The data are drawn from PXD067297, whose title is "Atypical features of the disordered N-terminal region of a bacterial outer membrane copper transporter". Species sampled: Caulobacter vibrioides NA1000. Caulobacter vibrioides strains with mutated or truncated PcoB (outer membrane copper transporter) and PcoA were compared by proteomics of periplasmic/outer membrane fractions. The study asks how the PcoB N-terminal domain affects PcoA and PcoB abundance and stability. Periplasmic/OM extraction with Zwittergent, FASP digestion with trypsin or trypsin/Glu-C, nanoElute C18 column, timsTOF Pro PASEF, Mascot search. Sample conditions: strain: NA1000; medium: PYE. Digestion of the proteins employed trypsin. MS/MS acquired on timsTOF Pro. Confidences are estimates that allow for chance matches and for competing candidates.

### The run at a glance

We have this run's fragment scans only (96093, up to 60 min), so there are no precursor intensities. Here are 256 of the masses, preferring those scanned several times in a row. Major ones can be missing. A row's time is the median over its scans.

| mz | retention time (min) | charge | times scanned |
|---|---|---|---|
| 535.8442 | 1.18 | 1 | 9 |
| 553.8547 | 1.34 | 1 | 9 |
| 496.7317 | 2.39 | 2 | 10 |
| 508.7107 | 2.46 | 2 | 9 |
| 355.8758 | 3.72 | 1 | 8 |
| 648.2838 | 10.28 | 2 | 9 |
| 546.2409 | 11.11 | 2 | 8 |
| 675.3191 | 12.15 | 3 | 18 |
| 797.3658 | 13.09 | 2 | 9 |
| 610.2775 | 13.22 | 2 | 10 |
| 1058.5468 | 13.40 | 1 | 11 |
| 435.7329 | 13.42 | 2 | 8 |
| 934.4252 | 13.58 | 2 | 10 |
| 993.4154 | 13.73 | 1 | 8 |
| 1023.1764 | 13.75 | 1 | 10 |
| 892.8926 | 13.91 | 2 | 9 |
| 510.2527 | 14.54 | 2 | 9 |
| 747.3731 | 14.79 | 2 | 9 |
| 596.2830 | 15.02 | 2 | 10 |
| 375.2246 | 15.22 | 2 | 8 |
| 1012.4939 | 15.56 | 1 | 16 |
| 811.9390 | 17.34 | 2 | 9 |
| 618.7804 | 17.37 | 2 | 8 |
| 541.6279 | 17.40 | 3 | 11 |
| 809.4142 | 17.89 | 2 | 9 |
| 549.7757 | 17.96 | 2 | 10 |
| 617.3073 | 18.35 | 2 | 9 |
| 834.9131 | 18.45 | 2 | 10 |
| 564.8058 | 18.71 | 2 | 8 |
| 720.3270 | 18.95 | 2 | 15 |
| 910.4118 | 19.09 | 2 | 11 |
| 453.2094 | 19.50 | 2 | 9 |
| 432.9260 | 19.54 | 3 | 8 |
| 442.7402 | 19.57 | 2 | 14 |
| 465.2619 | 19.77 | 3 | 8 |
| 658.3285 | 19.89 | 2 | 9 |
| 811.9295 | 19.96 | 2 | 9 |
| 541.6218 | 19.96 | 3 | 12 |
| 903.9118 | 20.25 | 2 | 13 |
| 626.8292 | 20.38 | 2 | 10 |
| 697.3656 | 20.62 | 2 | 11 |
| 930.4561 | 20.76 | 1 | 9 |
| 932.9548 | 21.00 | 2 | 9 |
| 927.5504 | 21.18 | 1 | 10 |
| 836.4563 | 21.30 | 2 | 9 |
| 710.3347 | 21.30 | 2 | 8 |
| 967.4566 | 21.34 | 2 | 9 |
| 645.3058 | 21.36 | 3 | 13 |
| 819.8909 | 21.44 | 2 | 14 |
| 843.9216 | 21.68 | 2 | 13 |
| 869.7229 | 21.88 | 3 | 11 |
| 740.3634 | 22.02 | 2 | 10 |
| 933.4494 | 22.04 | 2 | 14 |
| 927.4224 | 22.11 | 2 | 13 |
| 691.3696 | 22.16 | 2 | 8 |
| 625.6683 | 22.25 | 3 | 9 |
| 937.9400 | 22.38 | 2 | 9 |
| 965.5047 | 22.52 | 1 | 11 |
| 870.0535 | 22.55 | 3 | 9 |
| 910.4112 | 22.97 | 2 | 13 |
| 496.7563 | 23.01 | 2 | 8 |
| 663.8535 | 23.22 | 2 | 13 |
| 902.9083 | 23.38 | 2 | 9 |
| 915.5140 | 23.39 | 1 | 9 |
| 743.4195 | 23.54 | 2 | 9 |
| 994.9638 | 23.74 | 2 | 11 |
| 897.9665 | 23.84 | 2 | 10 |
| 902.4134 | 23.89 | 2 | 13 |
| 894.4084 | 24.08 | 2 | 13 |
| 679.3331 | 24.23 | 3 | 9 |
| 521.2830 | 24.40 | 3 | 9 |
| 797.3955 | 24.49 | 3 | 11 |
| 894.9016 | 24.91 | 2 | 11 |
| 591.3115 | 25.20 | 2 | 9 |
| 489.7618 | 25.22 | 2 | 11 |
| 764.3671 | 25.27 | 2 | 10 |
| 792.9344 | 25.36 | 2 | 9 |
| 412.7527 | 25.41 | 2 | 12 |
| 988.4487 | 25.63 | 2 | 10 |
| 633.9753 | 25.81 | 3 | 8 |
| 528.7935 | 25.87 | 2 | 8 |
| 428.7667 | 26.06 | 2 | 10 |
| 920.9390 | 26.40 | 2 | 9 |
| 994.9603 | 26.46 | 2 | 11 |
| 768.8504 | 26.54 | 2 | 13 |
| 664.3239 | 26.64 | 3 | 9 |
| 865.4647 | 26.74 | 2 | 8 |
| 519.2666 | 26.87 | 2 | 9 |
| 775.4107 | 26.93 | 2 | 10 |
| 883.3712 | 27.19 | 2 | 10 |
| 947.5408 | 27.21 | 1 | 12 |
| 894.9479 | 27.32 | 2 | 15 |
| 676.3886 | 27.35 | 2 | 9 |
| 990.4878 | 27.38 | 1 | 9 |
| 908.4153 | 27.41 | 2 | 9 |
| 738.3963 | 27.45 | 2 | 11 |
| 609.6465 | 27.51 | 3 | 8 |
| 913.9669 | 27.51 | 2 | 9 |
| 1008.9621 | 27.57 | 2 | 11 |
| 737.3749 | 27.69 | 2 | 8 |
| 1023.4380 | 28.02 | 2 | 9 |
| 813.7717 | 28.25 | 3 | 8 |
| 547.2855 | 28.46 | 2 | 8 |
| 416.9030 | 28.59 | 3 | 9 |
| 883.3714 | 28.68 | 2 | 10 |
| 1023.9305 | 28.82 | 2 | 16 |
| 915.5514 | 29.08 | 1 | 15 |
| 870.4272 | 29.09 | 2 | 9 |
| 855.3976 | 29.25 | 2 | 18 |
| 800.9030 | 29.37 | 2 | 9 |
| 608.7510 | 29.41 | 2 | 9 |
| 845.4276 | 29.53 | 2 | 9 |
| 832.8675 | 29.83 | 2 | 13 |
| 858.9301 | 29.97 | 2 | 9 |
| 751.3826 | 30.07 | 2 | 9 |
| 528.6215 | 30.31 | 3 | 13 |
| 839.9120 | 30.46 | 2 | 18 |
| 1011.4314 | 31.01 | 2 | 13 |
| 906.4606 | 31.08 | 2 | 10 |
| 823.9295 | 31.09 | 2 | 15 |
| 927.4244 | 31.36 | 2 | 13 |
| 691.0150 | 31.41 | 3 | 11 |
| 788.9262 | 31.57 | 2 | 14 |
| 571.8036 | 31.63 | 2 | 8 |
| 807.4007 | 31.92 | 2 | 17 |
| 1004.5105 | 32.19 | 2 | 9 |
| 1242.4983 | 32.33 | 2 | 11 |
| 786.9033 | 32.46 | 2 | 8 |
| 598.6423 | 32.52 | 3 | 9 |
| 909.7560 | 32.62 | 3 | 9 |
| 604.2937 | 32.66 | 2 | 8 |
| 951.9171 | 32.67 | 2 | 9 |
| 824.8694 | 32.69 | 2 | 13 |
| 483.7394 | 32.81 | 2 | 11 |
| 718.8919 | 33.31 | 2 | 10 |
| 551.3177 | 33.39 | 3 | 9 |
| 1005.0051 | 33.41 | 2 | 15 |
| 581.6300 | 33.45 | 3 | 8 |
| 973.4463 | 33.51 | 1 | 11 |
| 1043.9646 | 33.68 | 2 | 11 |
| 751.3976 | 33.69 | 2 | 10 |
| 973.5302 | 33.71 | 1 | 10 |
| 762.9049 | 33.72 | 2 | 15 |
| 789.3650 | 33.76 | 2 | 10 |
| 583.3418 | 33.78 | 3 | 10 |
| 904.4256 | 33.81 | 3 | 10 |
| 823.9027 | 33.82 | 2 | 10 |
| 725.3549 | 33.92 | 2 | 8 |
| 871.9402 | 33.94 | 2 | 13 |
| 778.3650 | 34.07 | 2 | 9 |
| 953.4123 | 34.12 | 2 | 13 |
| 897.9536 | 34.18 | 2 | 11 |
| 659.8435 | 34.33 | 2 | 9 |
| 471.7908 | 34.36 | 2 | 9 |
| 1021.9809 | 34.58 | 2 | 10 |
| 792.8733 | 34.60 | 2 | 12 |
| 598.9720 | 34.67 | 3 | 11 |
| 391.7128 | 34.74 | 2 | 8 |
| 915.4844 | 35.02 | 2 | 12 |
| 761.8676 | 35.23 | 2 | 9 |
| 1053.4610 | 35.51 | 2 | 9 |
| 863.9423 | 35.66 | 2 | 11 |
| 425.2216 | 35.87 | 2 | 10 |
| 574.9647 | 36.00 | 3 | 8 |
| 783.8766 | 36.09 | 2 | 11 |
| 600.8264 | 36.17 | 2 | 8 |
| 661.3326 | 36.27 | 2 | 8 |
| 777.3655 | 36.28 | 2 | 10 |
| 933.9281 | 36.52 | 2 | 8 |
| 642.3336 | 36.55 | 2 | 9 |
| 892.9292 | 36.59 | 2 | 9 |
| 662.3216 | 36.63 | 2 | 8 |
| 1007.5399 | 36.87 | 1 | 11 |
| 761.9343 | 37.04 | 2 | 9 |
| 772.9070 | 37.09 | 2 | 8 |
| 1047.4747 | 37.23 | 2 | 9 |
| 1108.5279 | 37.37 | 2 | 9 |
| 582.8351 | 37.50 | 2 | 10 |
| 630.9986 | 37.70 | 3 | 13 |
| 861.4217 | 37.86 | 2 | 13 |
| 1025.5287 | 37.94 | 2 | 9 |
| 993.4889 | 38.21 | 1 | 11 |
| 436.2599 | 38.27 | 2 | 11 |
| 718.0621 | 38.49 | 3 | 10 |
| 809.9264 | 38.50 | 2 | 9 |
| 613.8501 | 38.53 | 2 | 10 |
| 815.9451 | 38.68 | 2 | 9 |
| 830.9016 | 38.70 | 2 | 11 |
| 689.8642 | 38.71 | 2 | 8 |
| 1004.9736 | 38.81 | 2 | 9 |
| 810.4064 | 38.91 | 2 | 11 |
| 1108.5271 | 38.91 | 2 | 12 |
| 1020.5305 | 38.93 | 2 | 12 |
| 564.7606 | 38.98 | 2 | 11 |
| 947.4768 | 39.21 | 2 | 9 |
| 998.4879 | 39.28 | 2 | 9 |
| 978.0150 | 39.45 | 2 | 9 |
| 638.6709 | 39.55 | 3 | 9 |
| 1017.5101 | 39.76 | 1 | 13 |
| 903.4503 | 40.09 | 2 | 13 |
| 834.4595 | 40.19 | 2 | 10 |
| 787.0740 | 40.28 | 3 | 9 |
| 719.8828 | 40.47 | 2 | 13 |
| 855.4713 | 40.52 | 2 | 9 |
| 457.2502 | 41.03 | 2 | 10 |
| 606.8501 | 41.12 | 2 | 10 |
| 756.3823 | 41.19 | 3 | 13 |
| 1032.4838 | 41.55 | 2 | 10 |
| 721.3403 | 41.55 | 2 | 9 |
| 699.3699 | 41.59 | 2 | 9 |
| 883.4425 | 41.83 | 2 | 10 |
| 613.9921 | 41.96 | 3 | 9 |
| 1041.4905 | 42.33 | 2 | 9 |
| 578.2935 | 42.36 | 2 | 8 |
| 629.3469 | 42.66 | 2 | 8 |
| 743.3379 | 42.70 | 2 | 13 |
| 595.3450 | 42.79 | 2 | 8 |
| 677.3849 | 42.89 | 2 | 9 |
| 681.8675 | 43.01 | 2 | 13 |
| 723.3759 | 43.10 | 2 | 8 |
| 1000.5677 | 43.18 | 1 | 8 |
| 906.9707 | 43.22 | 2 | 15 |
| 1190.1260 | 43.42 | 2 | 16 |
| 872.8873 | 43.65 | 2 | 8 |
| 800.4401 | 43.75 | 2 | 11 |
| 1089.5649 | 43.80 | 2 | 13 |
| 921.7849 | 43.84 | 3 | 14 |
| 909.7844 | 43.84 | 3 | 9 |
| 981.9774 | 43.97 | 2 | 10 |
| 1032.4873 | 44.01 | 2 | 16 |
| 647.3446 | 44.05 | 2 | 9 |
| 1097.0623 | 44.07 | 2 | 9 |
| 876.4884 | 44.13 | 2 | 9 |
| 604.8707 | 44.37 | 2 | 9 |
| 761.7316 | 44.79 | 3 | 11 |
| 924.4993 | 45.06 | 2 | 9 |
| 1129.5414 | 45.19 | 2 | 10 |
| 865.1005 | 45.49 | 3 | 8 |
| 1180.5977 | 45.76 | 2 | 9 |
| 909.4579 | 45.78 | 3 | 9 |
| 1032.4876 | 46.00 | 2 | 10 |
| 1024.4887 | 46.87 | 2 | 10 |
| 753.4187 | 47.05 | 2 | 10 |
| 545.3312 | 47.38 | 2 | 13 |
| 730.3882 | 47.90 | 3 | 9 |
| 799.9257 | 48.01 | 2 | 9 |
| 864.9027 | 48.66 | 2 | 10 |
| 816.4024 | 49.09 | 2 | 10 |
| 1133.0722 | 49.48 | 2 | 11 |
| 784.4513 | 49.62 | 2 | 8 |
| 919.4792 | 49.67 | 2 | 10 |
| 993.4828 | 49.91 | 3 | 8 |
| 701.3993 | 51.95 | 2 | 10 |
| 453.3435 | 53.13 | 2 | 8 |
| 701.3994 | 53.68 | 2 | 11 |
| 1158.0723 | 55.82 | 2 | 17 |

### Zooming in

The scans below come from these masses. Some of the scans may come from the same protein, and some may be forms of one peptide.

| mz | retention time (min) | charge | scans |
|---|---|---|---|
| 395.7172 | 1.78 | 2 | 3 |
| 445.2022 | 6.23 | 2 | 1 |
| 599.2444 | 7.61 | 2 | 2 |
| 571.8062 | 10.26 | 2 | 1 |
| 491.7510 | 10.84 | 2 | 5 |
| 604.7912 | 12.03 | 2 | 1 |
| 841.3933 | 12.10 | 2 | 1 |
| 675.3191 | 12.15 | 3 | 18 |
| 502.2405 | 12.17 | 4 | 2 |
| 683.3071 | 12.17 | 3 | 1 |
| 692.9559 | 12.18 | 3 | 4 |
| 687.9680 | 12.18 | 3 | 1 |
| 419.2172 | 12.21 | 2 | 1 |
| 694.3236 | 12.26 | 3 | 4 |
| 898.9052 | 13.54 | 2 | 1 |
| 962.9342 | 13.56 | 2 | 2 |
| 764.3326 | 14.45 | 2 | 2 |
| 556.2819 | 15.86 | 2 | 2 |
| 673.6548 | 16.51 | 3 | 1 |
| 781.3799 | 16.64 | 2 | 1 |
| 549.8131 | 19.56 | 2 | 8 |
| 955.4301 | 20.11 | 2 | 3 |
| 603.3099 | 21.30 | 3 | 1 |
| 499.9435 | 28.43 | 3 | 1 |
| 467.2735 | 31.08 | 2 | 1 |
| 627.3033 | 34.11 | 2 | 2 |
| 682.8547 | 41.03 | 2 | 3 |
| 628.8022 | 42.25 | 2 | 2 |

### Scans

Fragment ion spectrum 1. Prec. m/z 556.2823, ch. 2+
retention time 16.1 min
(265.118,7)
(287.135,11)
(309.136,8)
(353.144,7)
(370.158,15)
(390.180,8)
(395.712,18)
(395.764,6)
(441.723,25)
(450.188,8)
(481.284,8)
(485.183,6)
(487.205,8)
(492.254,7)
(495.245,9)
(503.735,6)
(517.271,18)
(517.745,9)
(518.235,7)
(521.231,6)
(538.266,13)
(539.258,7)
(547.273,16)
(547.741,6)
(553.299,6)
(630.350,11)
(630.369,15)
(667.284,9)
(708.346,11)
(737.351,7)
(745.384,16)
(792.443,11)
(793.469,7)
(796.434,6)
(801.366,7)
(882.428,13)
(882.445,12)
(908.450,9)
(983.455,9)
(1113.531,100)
Interpretation: unknown

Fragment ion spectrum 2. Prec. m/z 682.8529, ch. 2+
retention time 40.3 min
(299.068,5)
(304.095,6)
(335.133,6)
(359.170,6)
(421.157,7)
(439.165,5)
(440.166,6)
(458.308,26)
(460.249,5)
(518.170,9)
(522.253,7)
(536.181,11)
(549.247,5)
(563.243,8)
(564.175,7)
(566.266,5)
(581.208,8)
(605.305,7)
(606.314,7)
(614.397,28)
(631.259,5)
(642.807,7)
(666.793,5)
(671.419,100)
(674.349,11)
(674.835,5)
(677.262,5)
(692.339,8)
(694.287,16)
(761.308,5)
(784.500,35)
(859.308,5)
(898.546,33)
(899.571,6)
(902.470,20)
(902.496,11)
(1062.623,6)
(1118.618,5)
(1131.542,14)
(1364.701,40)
Interpretation: MDGYNLGGVVLAR
Confidence: 99%
Other contenders: none close
From: FeaR-family transcriptional regulator (CCNA_00750, A0A0H3C670)
Fragment assignments: {"b3": 304.095, "int(GYN)": 335.133, "y4": 458.308, "b5-17": 564.175, "b5": 581.208, "y6": 614.397, "y7": 671.419, "prec-17^2+": 674.349, "b6-17": 677.262, "b6": 694.287, "y8": 784.500, "y9": 898.546, "y11": 1118.618, "prec": 1364.701}
Likely interfering peptide: SM[Oxidation]NDPLSDMIAR [z=2] - y5 605.305, y6 692.339, b7 761.308, y8 902.470, y10 1131.542

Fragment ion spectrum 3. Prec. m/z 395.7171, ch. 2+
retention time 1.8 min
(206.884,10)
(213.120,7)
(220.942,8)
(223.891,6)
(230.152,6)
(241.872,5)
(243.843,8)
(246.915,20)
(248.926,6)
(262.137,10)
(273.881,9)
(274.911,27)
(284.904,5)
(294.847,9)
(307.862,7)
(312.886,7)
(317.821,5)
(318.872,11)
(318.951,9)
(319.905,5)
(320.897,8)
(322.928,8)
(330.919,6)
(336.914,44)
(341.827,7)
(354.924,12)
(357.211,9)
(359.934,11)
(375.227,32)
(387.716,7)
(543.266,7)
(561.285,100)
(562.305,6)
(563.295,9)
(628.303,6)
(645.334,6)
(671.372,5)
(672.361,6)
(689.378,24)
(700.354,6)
Interpretation: TKGEIDK
Confidence: 95%
Other contenders: none close
From: Ubiquinol-cytochrome c reductase iron-sulfur subunit (CCNA_00505, A0A0H3C5K1)
Fragment assignments: {"b2-17": 213.120, "b2": 230.152, "y2": 262.137, "y3-18": 357.211, "y3": 375.227, "y5": 561.285, "y6-18": 671.372, "y6-17": 672.361, "y6": 689.378}

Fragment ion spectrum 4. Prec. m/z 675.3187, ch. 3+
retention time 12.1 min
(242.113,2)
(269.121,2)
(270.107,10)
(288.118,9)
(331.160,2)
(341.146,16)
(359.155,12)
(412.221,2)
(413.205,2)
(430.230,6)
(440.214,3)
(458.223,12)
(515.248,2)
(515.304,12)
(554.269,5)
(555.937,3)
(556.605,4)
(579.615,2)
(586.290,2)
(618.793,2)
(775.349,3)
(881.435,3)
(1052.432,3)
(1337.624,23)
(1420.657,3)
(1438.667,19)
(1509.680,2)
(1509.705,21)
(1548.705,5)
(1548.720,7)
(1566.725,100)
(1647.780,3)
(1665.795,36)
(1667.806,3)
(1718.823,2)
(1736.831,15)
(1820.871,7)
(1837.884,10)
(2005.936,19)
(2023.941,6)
Interpretation: ADTAVGATTEPEHGGDPSRR
Confidence: 99%
Other contenders: none close
From: Ubiquinol-cytochrome c reductase iron-sulfur subunit (CCNA_00505, A0A0H3C5K1)
Fragment assignments: {"b3-18": 270.107, "b3": 288.118, "a4": 331.160, "b4-18": 341.146, "b4": 359.155, "a5": 430.230, "b5-18": 440.214, "b5": 458.223, "b6": 515.248, "y4": 515.304, "y10^2+": 554.269, "y17^3+": 579.615, "b7": 586.290, "y11^2+": 618.793, "y15-17^2+": 775.349, "y8": 881.435, "y12": 1337.624, "y13-18": 1420.657, "y13": 1438.667, "y14": 1509.705, "y15-18": 1548.720, "y15": 1566.725, "y16-18": 1647.780, "y16": 1665.795, "y17-18": 1718.823, "y17": 1736.831, "y18-17": 1820.871, "y18": 1837.884, "prec": 2023.941}

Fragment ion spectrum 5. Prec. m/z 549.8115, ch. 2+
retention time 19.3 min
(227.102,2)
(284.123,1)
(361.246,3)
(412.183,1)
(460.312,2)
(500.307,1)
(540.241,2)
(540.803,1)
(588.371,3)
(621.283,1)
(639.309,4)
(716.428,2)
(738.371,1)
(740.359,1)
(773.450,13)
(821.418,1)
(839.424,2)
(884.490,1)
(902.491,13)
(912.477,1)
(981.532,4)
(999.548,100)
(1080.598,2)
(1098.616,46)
Interpretation: VPEGQQVTLK
Confidence: 99%
Other contenders: none close
From: Ubiquinol-cytochrome c reductase iron-sulfur subunit (CCNA_00505, A0A0H3C5K1)
Fragment assignments: {"int(PE)": 227.102, "int(PEG)": 284.123, "y3": 361.246, "int(PEGQ)": 412.183, "y4": 460.312, "int(PEGQQ)": 540.241, "prec-18^2+": 540.803, "y5": 588.371, "b6": 639.309, "y6": 716.428, "b7": 738.371, "y7": 773.450, "b8-18": 821.418, "b8": 839.424, "y8-18": 884.490, "y8": 902.491, "y9-18": 981.532, "y9": 999.548, "prec": 1098.616}

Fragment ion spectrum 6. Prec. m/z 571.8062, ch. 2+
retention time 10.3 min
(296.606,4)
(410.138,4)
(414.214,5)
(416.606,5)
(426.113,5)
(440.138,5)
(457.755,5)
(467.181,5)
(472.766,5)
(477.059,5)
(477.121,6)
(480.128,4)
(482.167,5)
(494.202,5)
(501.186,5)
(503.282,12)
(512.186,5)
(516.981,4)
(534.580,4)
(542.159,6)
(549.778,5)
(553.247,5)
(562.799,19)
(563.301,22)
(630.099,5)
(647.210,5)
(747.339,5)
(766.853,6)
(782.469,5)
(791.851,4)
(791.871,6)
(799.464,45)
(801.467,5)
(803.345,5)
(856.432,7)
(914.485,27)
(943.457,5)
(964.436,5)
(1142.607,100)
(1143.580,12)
Interpretation: EVDPAKPSATK
Confidence: 90%
Other contenders: none close
From: Glutathione hydrolase proenzyme (CCNA_00103, A0A0H3C2R7)
Fragment assignments: {"y9^2+": 457.755, "y5": 503.282, "prec-18^2+": 562.799, "prec-17^2+": 563.301, "y8": 799.464, "y9": 914.485, "prec": 1142.607}

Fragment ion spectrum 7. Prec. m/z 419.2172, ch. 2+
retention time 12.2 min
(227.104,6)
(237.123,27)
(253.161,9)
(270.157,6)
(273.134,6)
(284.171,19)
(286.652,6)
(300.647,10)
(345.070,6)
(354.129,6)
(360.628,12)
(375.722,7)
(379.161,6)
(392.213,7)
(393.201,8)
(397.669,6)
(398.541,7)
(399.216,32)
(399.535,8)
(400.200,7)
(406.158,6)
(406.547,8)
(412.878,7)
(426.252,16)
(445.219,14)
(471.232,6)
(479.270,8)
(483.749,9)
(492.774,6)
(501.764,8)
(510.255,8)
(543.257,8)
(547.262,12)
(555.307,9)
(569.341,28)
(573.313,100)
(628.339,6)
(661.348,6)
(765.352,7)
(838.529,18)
Interpretation: TYFAAHK
Confidence: 90%
Other contenders: none close
From: Glutathione hydrolase proenzyme (CCNA_00103, A0A0H3C2R7)
Fragment assignments: {"a2": 237.123, "y2": 284.171, "y4": 426.252, "y5": 573.313}

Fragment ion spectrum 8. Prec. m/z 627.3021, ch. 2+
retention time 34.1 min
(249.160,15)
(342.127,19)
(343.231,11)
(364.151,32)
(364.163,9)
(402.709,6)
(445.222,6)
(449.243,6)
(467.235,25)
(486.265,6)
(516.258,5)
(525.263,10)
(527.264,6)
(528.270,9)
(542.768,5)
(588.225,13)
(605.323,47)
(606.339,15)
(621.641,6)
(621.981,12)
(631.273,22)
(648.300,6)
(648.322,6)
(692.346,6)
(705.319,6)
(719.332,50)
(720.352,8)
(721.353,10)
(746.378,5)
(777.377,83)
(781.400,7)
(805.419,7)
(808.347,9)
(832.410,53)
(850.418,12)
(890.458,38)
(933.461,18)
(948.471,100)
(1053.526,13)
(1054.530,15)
Interpretation: AEYLGDPDFVK
Confidence: 99%
Other contenders: none close
From: Glutathione hydrolase proenzyme (CCNA_00103, A0A0H3C2R7)
Fragment assignments: {"b3": 364.151, "y9^2+": 527.264, "y5": 605.323, "b6-18": 631.273, "y6": 720.352, "y7": 777.377, "y8": 890.458, "y9": 1053.526, "y9 13C": 1054.530}

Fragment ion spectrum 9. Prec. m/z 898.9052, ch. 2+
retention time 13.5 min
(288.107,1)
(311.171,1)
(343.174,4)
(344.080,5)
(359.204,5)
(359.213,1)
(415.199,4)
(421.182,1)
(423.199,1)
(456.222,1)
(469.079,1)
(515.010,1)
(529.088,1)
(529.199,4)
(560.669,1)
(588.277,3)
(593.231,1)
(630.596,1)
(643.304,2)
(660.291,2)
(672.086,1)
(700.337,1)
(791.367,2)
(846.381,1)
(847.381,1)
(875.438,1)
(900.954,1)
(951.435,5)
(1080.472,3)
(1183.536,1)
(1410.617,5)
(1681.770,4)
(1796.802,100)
Interpretation: DTAVGATTEPEHGGDPSR
Confidence: 90%
Other contenders: none close
From: Ubiquinol-cytochrome c reductase iron-sulfur subunit (CCNA_00505, A0A0H3C5K1)
Fragment assignments: {"y3": 359.204, "y4-18": 456.222, "y6": 588.277, "b9": 846.381, "y9": 951.435, "y10": 1080.472, "y14": 1410.617, "y17": 1681.770, "prec": 1796.802}

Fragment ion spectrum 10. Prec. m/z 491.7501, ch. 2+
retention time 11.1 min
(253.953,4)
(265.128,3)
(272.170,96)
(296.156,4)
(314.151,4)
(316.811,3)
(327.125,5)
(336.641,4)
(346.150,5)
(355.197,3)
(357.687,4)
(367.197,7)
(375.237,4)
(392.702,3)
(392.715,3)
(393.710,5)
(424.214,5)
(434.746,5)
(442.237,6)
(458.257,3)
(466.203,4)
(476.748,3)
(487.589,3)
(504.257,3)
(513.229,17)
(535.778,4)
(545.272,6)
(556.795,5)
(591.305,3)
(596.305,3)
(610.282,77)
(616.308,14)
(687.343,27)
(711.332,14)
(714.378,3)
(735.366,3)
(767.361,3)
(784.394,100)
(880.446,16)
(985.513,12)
Interpretation: TPPAASADPR
Confidence: 99%
Other contenders: none close
From: Lumazine-bd-2 family protein (CCNA_03069, A0A0H3CBB5)
Fragment assignments: {"y2": 272.170, "b3": 296.156, "b4": 367.197, "y8^2+": 392.702, "int(PAASAD)": 513.229, "y5": 545.272, "b7": 596.305, "y6": 616.308, "y7": 687.343, "b8": 711.332, "y8-17": 767.361, "y8": 784.394}

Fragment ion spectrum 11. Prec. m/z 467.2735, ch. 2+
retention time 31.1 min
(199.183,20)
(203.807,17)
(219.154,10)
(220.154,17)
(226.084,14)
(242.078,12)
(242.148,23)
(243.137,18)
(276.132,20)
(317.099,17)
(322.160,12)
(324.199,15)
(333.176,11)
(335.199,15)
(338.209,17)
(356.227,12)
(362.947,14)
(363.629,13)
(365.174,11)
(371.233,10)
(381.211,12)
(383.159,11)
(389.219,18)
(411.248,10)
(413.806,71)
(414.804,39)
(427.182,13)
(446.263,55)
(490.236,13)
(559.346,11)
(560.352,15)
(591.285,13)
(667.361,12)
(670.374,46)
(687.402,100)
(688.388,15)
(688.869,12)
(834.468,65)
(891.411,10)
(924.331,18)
Interpretation: VFQIIEKG
Confidence: 99%
Other contenders: none close
From: Lumazine-bd-2 family protein (CCNA_03069, A0A0H3CBB5)
Fragment assignments: {"y3": 333.176, "y6-18^2+": 335.199, "int(FQI)": 389.219, "y4": 446.263, "y5": 559.346, "y6-17": 670.374, "y6": 687.402, "y7": 834.468}

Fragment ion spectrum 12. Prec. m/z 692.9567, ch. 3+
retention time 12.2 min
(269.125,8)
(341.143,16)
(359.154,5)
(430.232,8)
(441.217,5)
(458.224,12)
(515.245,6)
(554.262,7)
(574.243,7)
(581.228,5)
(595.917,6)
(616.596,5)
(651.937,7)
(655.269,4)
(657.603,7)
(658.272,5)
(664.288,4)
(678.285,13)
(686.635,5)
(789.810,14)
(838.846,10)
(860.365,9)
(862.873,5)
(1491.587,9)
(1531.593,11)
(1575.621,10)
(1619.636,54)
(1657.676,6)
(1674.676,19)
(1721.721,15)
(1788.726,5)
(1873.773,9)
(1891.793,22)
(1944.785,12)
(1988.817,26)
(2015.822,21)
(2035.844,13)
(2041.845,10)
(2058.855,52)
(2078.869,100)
Interpretation: ADTAVGATTEPEHGGDPSRR, carrying an iron(III) ion in place of three protons (+52.911 Da) at an undetermined site
Confidence: 40%
Other contenders: none close
From: Ubiquinol-cytochrome c reductase iron-sulfur subunit (CCNA_00505, A0A0H3C5K1), if the peptide is right
Fragment assignments: {"b4-18": 341.143, "b4": 359.154, "a5": 430.232, "y8^2+": 441.217, "b5": 458.224, "b6": 515.245, "y10^2+": 554.262, "y13": 1491.587, "y15": 1619.636, "y18-17": 1873.773, "y19-17": 1988.817}

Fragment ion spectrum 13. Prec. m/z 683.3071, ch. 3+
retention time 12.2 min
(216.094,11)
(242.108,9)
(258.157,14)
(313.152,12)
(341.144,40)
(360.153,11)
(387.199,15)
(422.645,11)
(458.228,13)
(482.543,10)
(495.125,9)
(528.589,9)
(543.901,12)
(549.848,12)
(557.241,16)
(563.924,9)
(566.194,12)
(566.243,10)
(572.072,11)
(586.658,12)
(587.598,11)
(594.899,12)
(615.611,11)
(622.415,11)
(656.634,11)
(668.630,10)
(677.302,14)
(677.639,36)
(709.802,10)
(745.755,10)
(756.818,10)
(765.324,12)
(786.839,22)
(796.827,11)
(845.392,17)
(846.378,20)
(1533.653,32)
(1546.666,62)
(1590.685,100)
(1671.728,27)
Interpretation: ADTAVGATTEPEHGGDPSRR and an aluminium ion in place of three protons (+23.958 Da), position not fixed by the fragments
Confidence: 40%
Other contenders: none close
From: Ubiquinol-cytochrome c reductase iron-sulfur subunit (CCNA_00505, A0A0H3C5K1), if the peptide is right
Fragment assignments: {"y4^2+": 258.157, "b4-18": 341.144, "b5": 458.228, "y10-18^2+": 557.241, "y10^2+": 566.243, "y17^3+": 587.598, "prec-18^3+": 677.302, "prec-17^3+": 677.639, "b15^2+": 709.802, "y15-18^2+": 786.839, "y16^2+": 845.392, "y14": 1533.653, "y15": 1590.685, "y16-18": 1671.728}

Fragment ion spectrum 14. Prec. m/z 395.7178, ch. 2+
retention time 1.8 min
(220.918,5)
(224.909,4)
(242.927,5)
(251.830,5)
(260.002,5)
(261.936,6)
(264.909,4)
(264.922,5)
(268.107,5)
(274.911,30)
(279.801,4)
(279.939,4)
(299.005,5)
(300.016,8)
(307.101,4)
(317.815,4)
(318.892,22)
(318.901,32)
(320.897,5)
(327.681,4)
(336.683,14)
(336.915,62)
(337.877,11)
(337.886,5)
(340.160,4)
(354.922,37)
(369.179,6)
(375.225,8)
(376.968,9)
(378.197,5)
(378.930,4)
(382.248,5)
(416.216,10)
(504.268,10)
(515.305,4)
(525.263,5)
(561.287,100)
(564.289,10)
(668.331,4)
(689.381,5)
The same precursor as scan 3 and at about the same time. Shared peaks include that scan's y3, y5 and y6.
Interpretation: TKGEIDK
Confidence: 95%
Other contenders: none close
From: Ubiquinol-cytochrome c reductase iron-sulfur subunit (CCNA_00505, A0A0H3C5K1)
Fragment assignments: {"y6-17^2+": 336.683, "y3": 375.225, "b4": 416.216, "y4": 504.268, "y5": 561.287, "y6": 689.381}

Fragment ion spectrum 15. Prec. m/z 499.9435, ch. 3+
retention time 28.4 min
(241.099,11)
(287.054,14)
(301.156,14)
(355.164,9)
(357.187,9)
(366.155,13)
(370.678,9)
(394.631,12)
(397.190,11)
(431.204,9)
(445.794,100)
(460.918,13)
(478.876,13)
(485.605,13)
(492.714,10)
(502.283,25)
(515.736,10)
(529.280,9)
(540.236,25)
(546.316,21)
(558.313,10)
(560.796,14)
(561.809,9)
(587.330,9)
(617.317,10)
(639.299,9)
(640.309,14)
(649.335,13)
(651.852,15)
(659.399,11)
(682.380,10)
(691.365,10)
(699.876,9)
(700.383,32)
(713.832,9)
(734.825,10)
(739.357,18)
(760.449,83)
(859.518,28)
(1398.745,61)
Relative to scan 5, this peptide measures about 399.20 Da heavier. The peaks in common include scan 5's b6. Shifted by that mass: scan 5's y3 to 760.449 (y5 here), y4 to 859.518 (y6 here), y9 to 1398.745 (y11 here).
Interpretation: VPEGQQVTLK[Carbamidomethyl]WR
Confidence: 70%
Other contenders: none close
From: Ubiquinol-cytochrome c reductase iron-sulfur subunit (CCNA_00505, A0A0H3C5K1), if the peptide is right
Fragment assignments: {"y3-17": 529.280, "y3": 546.316, "y8^2+": 558.313, "b10-17^2+": 560.796, "b6": 639.299, "y4": 659.399, "y11-17^2+": 691.365, "y11^2+": 699.876, "y5": 760.449, "y6": 859.518, "y11": 1398.745}

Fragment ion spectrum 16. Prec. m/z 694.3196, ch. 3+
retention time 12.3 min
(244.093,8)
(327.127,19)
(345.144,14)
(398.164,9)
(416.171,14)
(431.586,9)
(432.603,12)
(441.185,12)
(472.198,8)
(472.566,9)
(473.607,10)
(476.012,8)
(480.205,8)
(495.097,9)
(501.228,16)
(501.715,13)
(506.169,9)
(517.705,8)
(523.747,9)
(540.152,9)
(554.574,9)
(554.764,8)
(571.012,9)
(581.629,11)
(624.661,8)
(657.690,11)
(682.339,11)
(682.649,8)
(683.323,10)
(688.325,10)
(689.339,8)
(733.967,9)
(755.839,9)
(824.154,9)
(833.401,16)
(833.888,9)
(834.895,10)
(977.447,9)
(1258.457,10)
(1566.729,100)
Interpretation: [Carbamidomethyl]-ADTAVGATTEPEHGGDPSRR
Confidence: 35%
Other contenders: none close
From: Ubiquinol-cytochrome c reductase iron-sulfur subunit (CCNA_00505, A0A0H3C5K1), if the peptide is right
Fragment assignments: {"b2": 244.093, "b3-18": 327.127, "b3": 345.144, "b4-18": 398.164, "prec-18^3+": 688.325, "y16^2+": 833.401, "y15": 1566.729}

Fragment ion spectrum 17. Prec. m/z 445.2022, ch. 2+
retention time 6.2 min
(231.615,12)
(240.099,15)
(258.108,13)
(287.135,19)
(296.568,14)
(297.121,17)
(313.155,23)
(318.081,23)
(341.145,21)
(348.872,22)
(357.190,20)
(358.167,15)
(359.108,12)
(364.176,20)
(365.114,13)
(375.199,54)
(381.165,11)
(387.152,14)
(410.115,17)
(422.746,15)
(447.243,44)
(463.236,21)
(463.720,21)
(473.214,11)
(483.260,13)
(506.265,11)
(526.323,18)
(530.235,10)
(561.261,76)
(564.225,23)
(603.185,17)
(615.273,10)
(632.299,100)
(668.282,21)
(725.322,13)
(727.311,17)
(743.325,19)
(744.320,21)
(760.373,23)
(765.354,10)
Interpretation: EQADAAER
Confidence: 98%
Other contenders: none close
From: FeaR-family transcriptional regulator (CCNA_00750, A0A0H3C670)
Fragment assignments: {"b2-18": 240.099, "b2": 258.108, "y2-17": 287.135, "y3-18": 357.190, "y3": 375.199, "int(DAAE)": 387.152, "y5": 561.261, "y6-17": 615.273, "y6": 632.299, "y7-17": 743.325}

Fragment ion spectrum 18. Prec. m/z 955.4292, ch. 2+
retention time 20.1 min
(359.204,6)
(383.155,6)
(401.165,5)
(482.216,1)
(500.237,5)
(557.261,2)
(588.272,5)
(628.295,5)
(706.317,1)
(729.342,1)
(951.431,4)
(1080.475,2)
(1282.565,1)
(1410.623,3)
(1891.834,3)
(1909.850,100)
Relative to scan 9, this peptide measures about 113.05 Da heavier. Recurring here: that scan's y3, y6, y9, y10 and y14.
Interpretation: [Acetyl]-ADTAVGATTEPEHGGDPSR
Confidence: 99%
Other contenders: none close
From: Ubiquinol-cytochrome c reductase iron-sulfur subunit (CCNA_00505, A0A0H3C5K1)
Fragment assignments: {"y3": 359.204, "b4-18": 383.155, "b4": 401.165, "b5": 500.237, "b6": 557.261, "y6": 588.272, "b7": 628.295, "b8": 729.342, "y9": 951.431, "y10": 1080.475, "y12": 1282.565, "y14": 1410.623, "prec": 1909.850}

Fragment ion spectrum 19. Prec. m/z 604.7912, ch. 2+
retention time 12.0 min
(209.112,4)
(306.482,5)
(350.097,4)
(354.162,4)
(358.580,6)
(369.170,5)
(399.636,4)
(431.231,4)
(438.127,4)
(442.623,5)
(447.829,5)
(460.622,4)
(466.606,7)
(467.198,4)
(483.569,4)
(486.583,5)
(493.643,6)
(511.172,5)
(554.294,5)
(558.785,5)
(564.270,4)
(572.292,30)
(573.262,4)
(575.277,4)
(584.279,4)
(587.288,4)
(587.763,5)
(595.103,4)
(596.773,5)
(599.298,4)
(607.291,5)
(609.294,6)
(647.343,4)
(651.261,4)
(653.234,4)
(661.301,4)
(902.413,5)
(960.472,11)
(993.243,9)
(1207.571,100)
Interpretation: no reliable match

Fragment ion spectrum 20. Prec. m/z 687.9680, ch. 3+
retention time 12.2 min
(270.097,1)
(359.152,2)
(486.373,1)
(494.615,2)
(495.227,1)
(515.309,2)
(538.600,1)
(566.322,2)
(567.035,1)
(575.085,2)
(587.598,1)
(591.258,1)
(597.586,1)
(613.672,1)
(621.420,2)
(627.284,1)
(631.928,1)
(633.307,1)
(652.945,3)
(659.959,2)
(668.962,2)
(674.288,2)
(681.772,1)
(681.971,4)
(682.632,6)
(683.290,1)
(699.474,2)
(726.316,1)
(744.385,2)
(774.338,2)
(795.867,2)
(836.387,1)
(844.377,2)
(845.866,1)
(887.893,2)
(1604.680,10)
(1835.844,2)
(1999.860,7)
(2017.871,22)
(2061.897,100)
Interpretation: ADTAVGATTEPEHGGDPSRR plus a calcium ion in place of two protons (+37.947 Da), site not determined
Confidence: 40%
Other contenders: none close
From: Ubiquinol-cytochrome c reductase iron-sulfur subunit (CCNA_00505, A0A0H3C5K1), if the peptide is right
Fragment assignments: {"b4": 359.152, "y4": 515.309, "prec-18^3+": 681.971, "y7": 744.385, "y14^2+": 774.338, "y17^2+": 887.893, "y15": 1604.680, "prec": 2061.897}

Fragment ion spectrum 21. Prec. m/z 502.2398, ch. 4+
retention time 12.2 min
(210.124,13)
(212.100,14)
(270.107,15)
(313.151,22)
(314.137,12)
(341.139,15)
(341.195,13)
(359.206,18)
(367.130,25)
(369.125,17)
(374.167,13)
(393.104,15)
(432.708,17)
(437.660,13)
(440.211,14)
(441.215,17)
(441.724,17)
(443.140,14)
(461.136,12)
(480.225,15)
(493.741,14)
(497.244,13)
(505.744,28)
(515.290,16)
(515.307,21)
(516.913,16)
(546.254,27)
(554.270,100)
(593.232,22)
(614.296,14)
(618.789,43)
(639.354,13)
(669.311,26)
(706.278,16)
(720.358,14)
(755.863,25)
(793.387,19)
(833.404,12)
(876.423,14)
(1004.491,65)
Interpretation: ADT[Dehydrated]AVGATTEPEHGGDPSRR
Confidence: 40%
Other contenders: AD[Dehydrated]TAVGATTEPEHGGDPSRR (30%); ADTAVGATT[Dehydrated]EPEHGGDPSRR (5%); ADTAVGAT[Dehydrated]TEPEHGGDPSRR (5%)
Too few site-determining ions to place the modification firmly.
From: Ubiquinol-cytochrome c reductase iron-sulfur subunit (CCNA_00505, A0A0H3C5K1)
Fragment assignments for the leading candidate: {"b3": 270.107, "a4": 313.151, "b4": 341.139, "int(PSR)": 341.195, "y8-17^2+": 432.708, "b5": 440.211, "y8^2+": 441.215, "y13^3+": 480.225, "b6": 497.244, "y9^2+": 505.744, "y4": 515.307, "y10^2+": 554.270, "int(PEHGGD)": 593.232, "y11^2+": 618.789, "b8": 669.311, "y16^2+": 833.404}

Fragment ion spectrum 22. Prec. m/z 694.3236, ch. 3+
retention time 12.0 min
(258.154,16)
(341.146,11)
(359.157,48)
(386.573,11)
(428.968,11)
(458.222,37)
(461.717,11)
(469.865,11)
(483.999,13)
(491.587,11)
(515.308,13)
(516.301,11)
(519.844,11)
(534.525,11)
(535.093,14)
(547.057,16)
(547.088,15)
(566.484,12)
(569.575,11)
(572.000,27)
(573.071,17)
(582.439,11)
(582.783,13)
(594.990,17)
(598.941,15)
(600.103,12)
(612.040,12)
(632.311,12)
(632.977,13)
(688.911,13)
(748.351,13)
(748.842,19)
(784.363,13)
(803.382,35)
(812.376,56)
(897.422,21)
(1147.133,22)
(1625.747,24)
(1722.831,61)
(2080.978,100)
Interpretation: ADTAVGATTEPEH[Carbamidomethyl]GGDPSRR
Confidence: 35%
Other contenders: none close
From: Ubiquinol-cytochrome c reductase iron-sulfur subunit (CCNA_00505, A0A0H3C5K1), if the peptide is right
Fragment assignments: {"y4^2+": 258.154, "b4-18": 341.146, "b4": 359.157, "b5": 458.222, "y4": 515.308, "y10^2+": 582.783, "y18^3+": 632.311, "y13^2+": 748.351, "y15-18^2+": 803.382, "y15^2+": 812.376, "y17^2+": 897.422, "y16": 1722.831, "prec": 2080.978}

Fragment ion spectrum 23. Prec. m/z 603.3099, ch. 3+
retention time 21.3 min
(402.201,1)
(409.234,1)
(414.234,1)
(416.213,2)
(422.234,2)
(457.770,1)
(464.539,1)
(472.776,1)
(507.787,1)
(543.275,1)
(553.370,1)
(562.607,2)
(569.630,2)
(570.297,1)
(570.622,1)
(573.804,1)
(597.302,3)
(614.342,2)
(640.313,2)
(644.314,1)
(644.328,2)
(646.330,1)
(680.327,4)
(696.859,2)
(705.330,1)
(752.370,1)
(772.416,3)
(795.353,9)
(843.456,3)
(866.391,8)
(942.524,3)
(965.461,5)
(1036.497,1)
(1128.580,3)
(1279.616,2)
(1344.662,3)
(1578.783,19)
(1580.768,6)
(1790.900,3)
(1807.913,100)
Interpretation: TKGEIDKAVADDTVSMK
Confidence: 99%
Other contenders: none close
From: Ubiquinol-cytochrome c reductase iron-sulfur subunit (CCNA_00505, A0A0H3C5K1)
Fragment assignments: {"int(DKAV)": 414.234, "b4": 416.213, "b8^2+": 422.234, "prec-18^3+": 597.302, "y12^2+": 640.313, "b6": 644.328, "y6": 680.327, "y13^2+": 696.859, "y14-18^2+": 752.370, "b7": 772.416, "y7": 795.353, "b8": 843.456, "y8": 866.391, "b9": 942.524, "y9": 965.461, "y10": 1036.497, "b11": 1128.580, "y12": 1279.616, "b13": 1344.662, "prec": 1807.913}

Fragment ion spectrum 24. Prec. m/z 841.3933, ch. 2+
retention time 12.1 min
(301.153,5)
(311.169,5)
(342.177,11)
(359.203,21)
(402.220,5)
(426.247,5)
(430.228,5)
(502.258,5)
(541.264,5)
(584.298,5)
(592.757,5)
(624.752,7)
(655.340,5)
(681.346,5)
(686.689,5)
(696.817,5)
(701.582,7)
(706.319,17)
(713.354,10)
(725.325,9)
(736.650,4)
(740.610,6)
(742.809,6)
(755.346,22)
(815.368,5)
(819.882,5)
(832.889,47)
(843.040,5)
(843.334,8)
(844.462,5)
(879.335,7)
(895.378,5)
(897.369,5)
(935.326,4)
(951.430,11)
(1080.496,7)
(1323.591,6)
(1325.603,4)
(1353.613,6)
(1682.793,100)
Interpretation: TAVGATTEPEHGGDPSR
Confidence: 80%
Other contenders: none close
From: Ubiquinol-cytochrome c reductase iron-sulfur subunit (CCNA_00505, A0A0H3C5K1), if the peptide is right
Fragment assignments: {"b4-18": 311.169, "y3-17": 342.177, "y3": 359.203, "b7-18": 584.298, "y14-18^2+": 696.817, "b8-18": 713.354, "y7": 725.325, "y15^2+": 755.346, "prec-17^2+": 832.889, "y9": 951.430, "b14": 1323.591, "y13": 1353.613}

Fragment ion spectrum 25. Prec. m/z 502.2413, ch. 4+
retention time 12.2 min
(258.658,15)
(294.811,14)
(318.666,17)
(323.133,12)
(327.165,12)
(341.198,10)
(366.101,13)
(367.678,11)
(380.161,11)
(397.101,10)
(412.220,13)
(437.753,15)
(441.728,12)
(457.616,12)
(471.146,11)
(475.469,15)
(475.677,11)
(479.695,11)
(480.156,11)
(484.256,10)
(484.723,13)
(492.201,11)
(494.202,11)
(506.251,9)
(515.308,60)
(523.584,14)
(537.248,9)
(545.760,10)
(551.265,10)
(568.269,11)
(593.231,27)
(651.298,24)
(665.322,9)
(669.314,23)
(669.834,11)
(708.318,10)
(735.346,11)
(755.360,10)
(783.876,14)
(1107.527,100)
Interpretation: ADT[Dehydrated]AVGATTEPEHGGDPSRR
Confidence: 20%
Other contenders: AD[Dehydrated]TAVGATTEPEHGGDPSRR (15%)
Too few site-determining ions to place the modification firmly.
From: Ubiquinol-cytochrome c reductase iron-sulfur subunit (CCNA_00505, A0A0H3C5K1), if the peptide is right
Fragment assignments for the leading candidate: {"b4-18": 323.133, "y4": 515.308, "y10-17^2+": 545.760, "b7": 568.269, "int(PEHGGD)": 593.231, "b8-18": 651.298, "b8": 669.314, "y14^2+": 755.360, "y15^2+": 783.876, "y10": 1107.527}

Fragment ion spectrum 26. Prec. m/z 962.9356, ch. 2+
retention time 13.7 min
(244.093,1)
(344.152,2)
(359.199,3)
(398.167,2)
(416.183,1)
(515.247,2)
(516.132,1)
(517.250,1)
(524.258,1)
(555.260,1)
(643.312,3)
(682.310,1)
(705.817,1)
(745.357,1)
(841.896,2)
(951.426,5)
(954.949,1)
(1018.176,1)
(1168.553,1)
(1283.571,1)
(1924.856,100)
Interpretation: [Carbamidomethyl]-ADTAVGATTEPEHGGDPSR
Confidence: 35%
Other contenders: none close
From: Ubiquinol-cytochrome c reductase iron-sulfur subunit (CCNA_00505, A0A0H3C5K1), if the peptide is right
Fragment assignments: {"b2": 244.093, "y3": 359.199, "b4-18": 398.167, "b4": 416.183, "b5": 515.247, "b7": 643.312, "y14^2+": 705.817, "y9": 951.426, "prec": 1924.856}

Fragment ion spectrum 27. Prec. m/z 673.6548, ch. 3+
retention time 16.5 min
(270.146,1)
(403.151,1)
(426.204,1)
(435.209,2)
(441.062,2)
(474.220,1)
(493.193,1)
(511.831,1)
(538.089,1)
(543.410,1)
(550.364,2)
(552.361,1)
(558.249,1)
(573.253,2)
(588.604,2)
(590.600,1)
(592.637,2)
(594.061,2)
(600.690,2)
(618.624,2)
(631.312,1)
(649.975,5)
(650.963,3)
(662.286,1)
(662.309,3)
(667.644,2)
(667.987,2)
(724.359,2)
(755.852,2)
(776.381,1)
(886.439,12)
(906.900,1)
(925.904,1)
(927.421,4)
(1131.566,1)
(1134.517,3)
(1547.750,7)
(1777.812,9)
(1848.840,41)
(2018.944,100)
Interpretation: AVADDTVSMKDPQK[Carbamidomethyl]DADR
Confidence: 30%
Other contenders: none close
From: Ubiquinol-cytochrome c reductase iron-sulfur subunit (CCNA_00505, A0A0H3C5K1), if the peptide is right
Fragment assignments: {"y7-17^2+": 435.209, "b6": 573.253, "y17^3+": 649.975, "y7": 886.439, "y13": 1547.750, "y15": 1777.812, "y16": 1848.840, "prec": 2018.944}

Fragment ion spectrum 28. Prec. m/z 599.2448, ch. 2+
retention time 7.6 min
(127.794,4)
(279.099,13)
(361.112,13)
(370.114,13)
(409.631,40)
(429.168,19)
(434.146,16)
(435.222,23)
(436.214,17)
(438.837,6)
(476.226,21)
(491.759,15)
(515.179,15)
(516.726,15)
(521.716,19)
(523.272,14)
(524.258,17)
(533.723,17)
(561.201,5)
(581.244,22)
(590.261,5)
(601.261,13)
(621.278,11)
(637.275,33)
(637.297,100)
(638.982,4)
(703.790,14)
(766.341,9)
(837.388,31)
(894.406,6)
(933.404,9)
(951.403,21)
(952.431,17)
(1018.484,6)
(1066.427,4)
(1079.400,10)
Interpretation: MDGGAENSSSSR
Confidence: 99%
Other contenders: none close
From: Thioesterase superfamily protein (CCNA_02169, A0A0H3CA05)
Fragment assignments: {"b4": 361.112, "y4": 436.214, "y11^2+": 533.723, "b6": 561.201, "y6": 637.297, "y7": 766.341, "y9": 894.406, "y10-18": 933.404, "y10": 951.403, "y11": 1066.427}

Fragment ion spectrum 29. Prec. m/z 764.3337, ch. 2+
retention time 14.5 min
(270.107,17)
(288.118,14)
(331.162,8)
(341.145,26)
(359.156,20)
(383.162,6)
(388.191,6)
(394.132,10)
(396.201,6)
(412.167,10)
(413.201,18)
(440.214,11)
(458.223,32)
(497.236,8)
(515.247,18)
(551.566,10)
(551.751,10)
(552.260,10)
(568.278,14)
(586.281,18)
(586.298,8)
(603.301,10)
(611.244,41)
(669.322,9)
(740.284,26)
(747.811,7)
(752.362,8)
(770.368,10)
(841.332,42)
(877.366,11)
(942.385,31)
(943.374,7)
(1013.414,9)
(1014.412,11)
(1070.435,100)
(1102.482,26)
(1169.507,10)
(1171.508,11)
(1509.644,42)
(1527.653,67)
Relative to scan 4, the neutral mass is about 496.28 Da lighter. Recurring here: that scan's b3, b4, b5, b6 and b7. Shifted by that mass: that scan's y12 to 841.332 (y8 here), y13 to 942.385 (y9 here), y14 to 1013.414 (y10 here), y15 to 1070.435 (y11 here), y16 to 1169.507 (y12 here).
Interpretation: ADTAVGATTEPEHGGD
Confidence: 99%
Other contenders: none close
From: Ubiquinol-cytochrome c reductase iron-sulfur subunit (CCNA_00505, A0A0H3C5K1)
Fragment assignments: {"b3-18": 270.107, "b3": 288.118, "a4": 331.162, "b4-18": 341.145, "b4": 359.156, "y8-18^2+": 412.167, "b5-18": 440.214, "b5": 458.223, "b6-18": 497.236, "b6": 515.247, "b7-18": 568.278, "b7": 586.281, "y6": 611.244, "b8-18": 669.322, "y7": 740.284, "b9-18": 770.368, "y8": 841.332, "y9": 942.385, "y10": 1013.414, "y10 13C": 1014.412, "y11": 1070.435, "y12": 1169.507, "prec": 1527.653}

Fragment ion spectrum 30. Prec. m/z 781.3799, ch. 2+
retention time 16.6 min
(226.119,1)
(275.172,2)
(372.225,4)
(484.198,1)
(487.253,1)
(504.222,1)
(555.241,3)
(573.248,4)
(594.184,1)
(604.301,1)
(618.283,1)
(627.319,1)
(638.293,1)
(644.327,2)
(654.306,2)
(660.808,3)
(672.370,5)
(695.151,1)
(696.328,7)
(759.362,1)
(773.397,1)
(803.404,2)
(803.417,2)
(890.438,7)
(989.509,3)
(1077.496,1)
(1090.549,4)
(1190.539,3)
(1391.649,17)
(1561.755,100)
Interpretation: AVADDTVSMK[Carbamidomethyl]DPQK
Confidence: 75%
Other contenders: none close
From: Ubiquinol-cytochrome c reductase iron-sulfur subunit (CCNA_00505, A0A0H3C5K1), if the peptide is right
Fragment assignments: {"y2": 275.172, "y3": 372.225, "y4": 487.253, "b6-18": 555.241, "b6": 573.248, "b7-18": 654.306, "y11^2+": 660.808, "y5": 672.370, "y12^2+": 696.328, "b8": 759.362, "y6": 803.404, "y7": 890.438, "y8": 989.509, "y9": 1090.549, "b11": 1190.539, "y12": 1391.649, "prec": 1561.755}

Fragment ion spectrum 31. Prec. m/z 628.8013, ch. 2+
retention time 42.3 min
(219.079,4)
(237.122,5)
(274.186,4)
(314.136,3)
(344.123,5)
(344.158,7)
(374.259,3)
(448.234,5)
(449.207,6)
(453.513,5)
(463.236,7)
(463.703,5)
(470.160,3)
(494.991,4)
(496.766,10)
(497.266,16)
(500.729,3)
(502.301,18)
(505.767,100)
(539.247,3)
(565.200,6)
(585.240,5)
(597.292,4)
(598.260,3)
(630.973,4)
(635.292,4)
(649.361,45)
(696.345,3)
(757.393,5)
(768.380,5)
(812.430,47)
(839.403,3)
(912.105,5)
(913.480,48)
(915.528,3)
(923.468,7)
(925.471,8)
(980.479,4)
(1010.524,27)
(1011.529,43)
Interpretation: DMPTYFEVVR
Confidence: 99%
Other contenders: none close
From: Lumazine-bd-2 family protein (CCNA_03069, A0A0H3CBB5)
Fragment assignments: {"a2": 219.079, "y2": 274.186, "b3": 344.123, "y7-18^2+": 448.234, "y8-18^2+": 496.766, "y4": 502.301, "y8^2+": 505.767, "int(YFEV)": 539.247, "y5": 649.361, "y6": 812.430, "y7": 913.480, "y8": 1010.524}

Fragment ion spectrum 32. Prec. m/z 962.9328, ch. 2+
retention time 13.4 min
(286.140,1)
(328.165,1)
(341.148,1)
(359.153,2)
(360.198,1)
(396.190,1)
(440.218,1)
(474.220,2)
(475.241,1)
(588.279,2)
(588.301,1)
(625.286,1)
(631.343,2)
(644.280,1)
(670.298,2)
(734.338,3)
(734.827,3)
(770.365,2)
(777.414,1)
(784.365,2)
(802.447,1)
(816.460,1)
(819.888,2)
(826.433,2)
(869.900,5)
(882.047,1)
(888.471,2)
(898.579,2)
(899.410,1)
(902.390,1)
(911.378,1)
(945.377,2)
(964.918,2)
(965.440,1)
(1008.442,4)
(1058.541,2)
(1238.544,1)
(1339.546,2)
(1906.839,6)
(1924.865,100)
Interpretation: ADTAVGATTEPEH[Carbamidomethyl]GGDPSR
Confidence: 35%
Other contenders: none close
From: Ubiquinol-cytochrome c reductase iron-sulfur subunit (CCNA_00505, A0A0H3C5K1), if the peptide is right
Fragment assignments: {"b4-18": 341.148, "b4": 359.153, "b5-18": 440.218, "y6": 588.279, "y12^2+": 670.298, "y14^2+": 734.338, "b9-18": 770.365, "y17^2+": 869.900, "b10-18": 899.410, "y8": 911.378, "y9": 1008.442, "y11": 1238.544, "prec": 1924.865}

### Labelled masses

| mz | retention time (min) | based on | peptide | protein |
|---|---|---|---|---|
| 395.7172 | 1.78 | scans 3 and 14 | TKGEIDK | Ubiquinol-cytochrome c reductase iron-sulfur subunit (A0A0H3C5K1) |
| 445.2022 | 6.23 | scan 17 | EQADAAER | FeaR-family transcriptional regulator (A0A0H3C670) |
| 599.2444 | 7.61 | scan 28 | MDGGAENSSSSR | Thioesterase superfamily protein (A0A0H3CA05) |
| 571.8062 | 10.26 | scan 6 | EVDPAKPSATK | Glutathione hydrolase proenzyme (A0A0H3C2R7) |
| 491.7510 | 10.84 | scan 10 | TPPAASADPR | Lumazine-bd-2 family protein (A0A0H3CBB5) |
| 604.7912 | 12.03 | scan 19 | no label | - |
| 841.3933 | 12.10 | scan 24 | TAVGATTEPEHGGDPSR (uncertain) | Ubiquinol-cytochrome c reductase iron-sulfur subunit (A0A0H3C5K1), if the peptide is right |
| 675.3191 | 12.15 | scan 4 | ADTAVGATTEPEHGGDPSRR | Ubiquinol-cytochrome c reductase iron-sulfur subunit (A0A0H3C5K1) |
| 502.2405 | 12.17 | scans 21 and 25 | ADT[Dehydrated]AVGATTEPEHGGDPSRR (site uncertain) | Ubiquinol-cytochrome c reductase iron-sulfur subunit (A0A0H3C5K1) |
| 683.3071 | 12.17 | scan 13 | ADTAVGATTEPEHGGDPSRR with an aluminium ion in place of three protons (+23.958 Da); the site is not settled (only a guess) | Ubiquinol-cytochrome c reductase iron-sulfur subunit (A0A0H3C5K1), if the peptide is right |
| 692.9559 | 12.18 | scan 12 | ADTAVGATTEPEHGGDPSRR with an iron(III) ion in place of three protons (+52.911 Da) (unlocalised) (only a guess) | Ubiquinol-cytochrome c reductase iron-sulfur subunit (A0A0H3C5K1), if the peptide is right |
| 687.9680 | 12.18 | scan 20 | ADTAVGATTEPEHGGDPSRR with a calcium ion in place of two protons (+37.947 Da) (unlocalised) (only a guess) | Ubiquinol-cytochrome c reductase iron-sulfur subunit (A0A0H3C5K1), if the peptide is right |
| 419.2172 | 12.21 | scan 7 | TYFAAHK | Glutathione hydrolase proenzyme (A0A0H3C2R7) |
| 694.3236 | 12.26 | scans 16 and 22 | [Carbamidomethyl]-ADTAVGATTEPEHGGDPSRR (only a guess) | Ubiquinol-cytochrome c reductase iron-sulfur subunit (A0A0H3C5K1), if the peptide is right |
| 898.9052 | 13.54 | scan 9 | DTAVGATTEPEHGGDPSR | Ubiquinol-cytochrome c reductase iron-sulfur subunit (A0A0H3C5K1) |
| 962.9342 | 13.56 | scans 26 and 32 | ADTAVGATTEPEH[Carbamidomethyl]GGDPSR (only a guess) | Ubiquinol-cytochrome c reductase iron-sulfur subunit (A0A0H3C5K1), if the peptide is right |
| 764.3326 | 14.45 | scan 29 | ADTAVGATTEPEHGGD | Ubiquinol-cytochrome c reductase iron-sulfur subunit (A0A0H3C5K1) |
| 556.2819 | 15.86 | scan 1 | no label | - |
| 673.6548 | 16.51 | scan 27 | AVADDTVSMKDPQK[Carbamidomethyl]DADR (only a guess) | Ubiquinol-cytochrome c reductase iron-sulfur subunit (A0A0H3C5K1), if the peptide is right |
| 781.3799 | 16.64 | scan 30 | AVADDTVSMK[Carbamidomethyl]DPQK (uncertain) | Ubiquinol-cytochrome c reductase iron-sulfur subunit (A0A0H3C5K1), if the peptide is right |
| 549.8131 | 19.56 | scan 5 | VPEGQQVTLK | Ubiquinol-cytochrome c reductase iron-sulfur subunit (A0A0H3C5K1) |
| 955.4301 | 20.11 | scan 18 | [Acetyl]-ADTAVGATTEPEHGGDPSR | Ubiquinol-cytochrome c reductase iron-sulfur subunit (A0A0H3C5K1) |
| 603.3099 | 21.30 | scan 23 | TKGEIDKAVADDTVSMK | Ubiquinol-cytochrome c reductase iron-sulfur subunit (A0A0H3C5K1) |
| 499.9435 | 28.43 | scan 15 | VPEGQQVTLK[Carbamidomethyl]WR (uncertain) | Ubiquinol-cytochrome c reductase iron-sulfur subunit (A0A0H3C5K1), if the peptide is right |
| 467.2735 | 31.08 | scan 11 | VFQIIEKG | Lumazine-bd-2 family protein (A0A0H3CBB5) |
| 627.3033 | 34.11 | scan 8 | AEYLGDPDFVK | Glutathione hydrolase proenzyme (A0A0H3C2R7) |
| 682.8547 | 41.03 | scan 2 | MDGYNLGGVVLAR | FeaR-family transcriptional regulator (A0A0H3C670) |
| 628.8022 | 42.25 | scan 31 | DMPTYFEVVR | Lumazine-bd-2 family protein (A0A0H3CBB5) |

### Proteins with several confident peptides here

- Scans 2 and 17: 2 peptides of FeaR-family transcriptional regulator (CCNA_00750, A0A0H3C670). These scans cover residues 17-24 and 48-60 of its 342 residues.
- Scans 3, 4, 5, 9, 14, 18, 21, 23 and 29: 7 peptides of Ubiquinol-cytochrome c reductase iron-sulfur subunit (CCNA_00505, A0A0H3C5K1). These scans cover residues 2-21, 66-75 and 87-103 of its 183 residues. Scans 12, 13, 15, 16, 20, 22, 24, 25, 26, 27, 30 and 32 may belong here too.
- Scans 6, 7 and 8: 3 peptides of Glutathione hydrolase proenzyme (CCNA_00103, A0A0H3C2R7). These scans cover residues 195-201, 326-336 and 354-364 of its 565 residues.
- Scans 10, 11 and 31: 3 peptides of Lumazine-bd-2 family protein (CCNA_03069, A0A0H3CBB5). These scans cover residues 48-57, 60-69 and 116-123 of its 123 residues.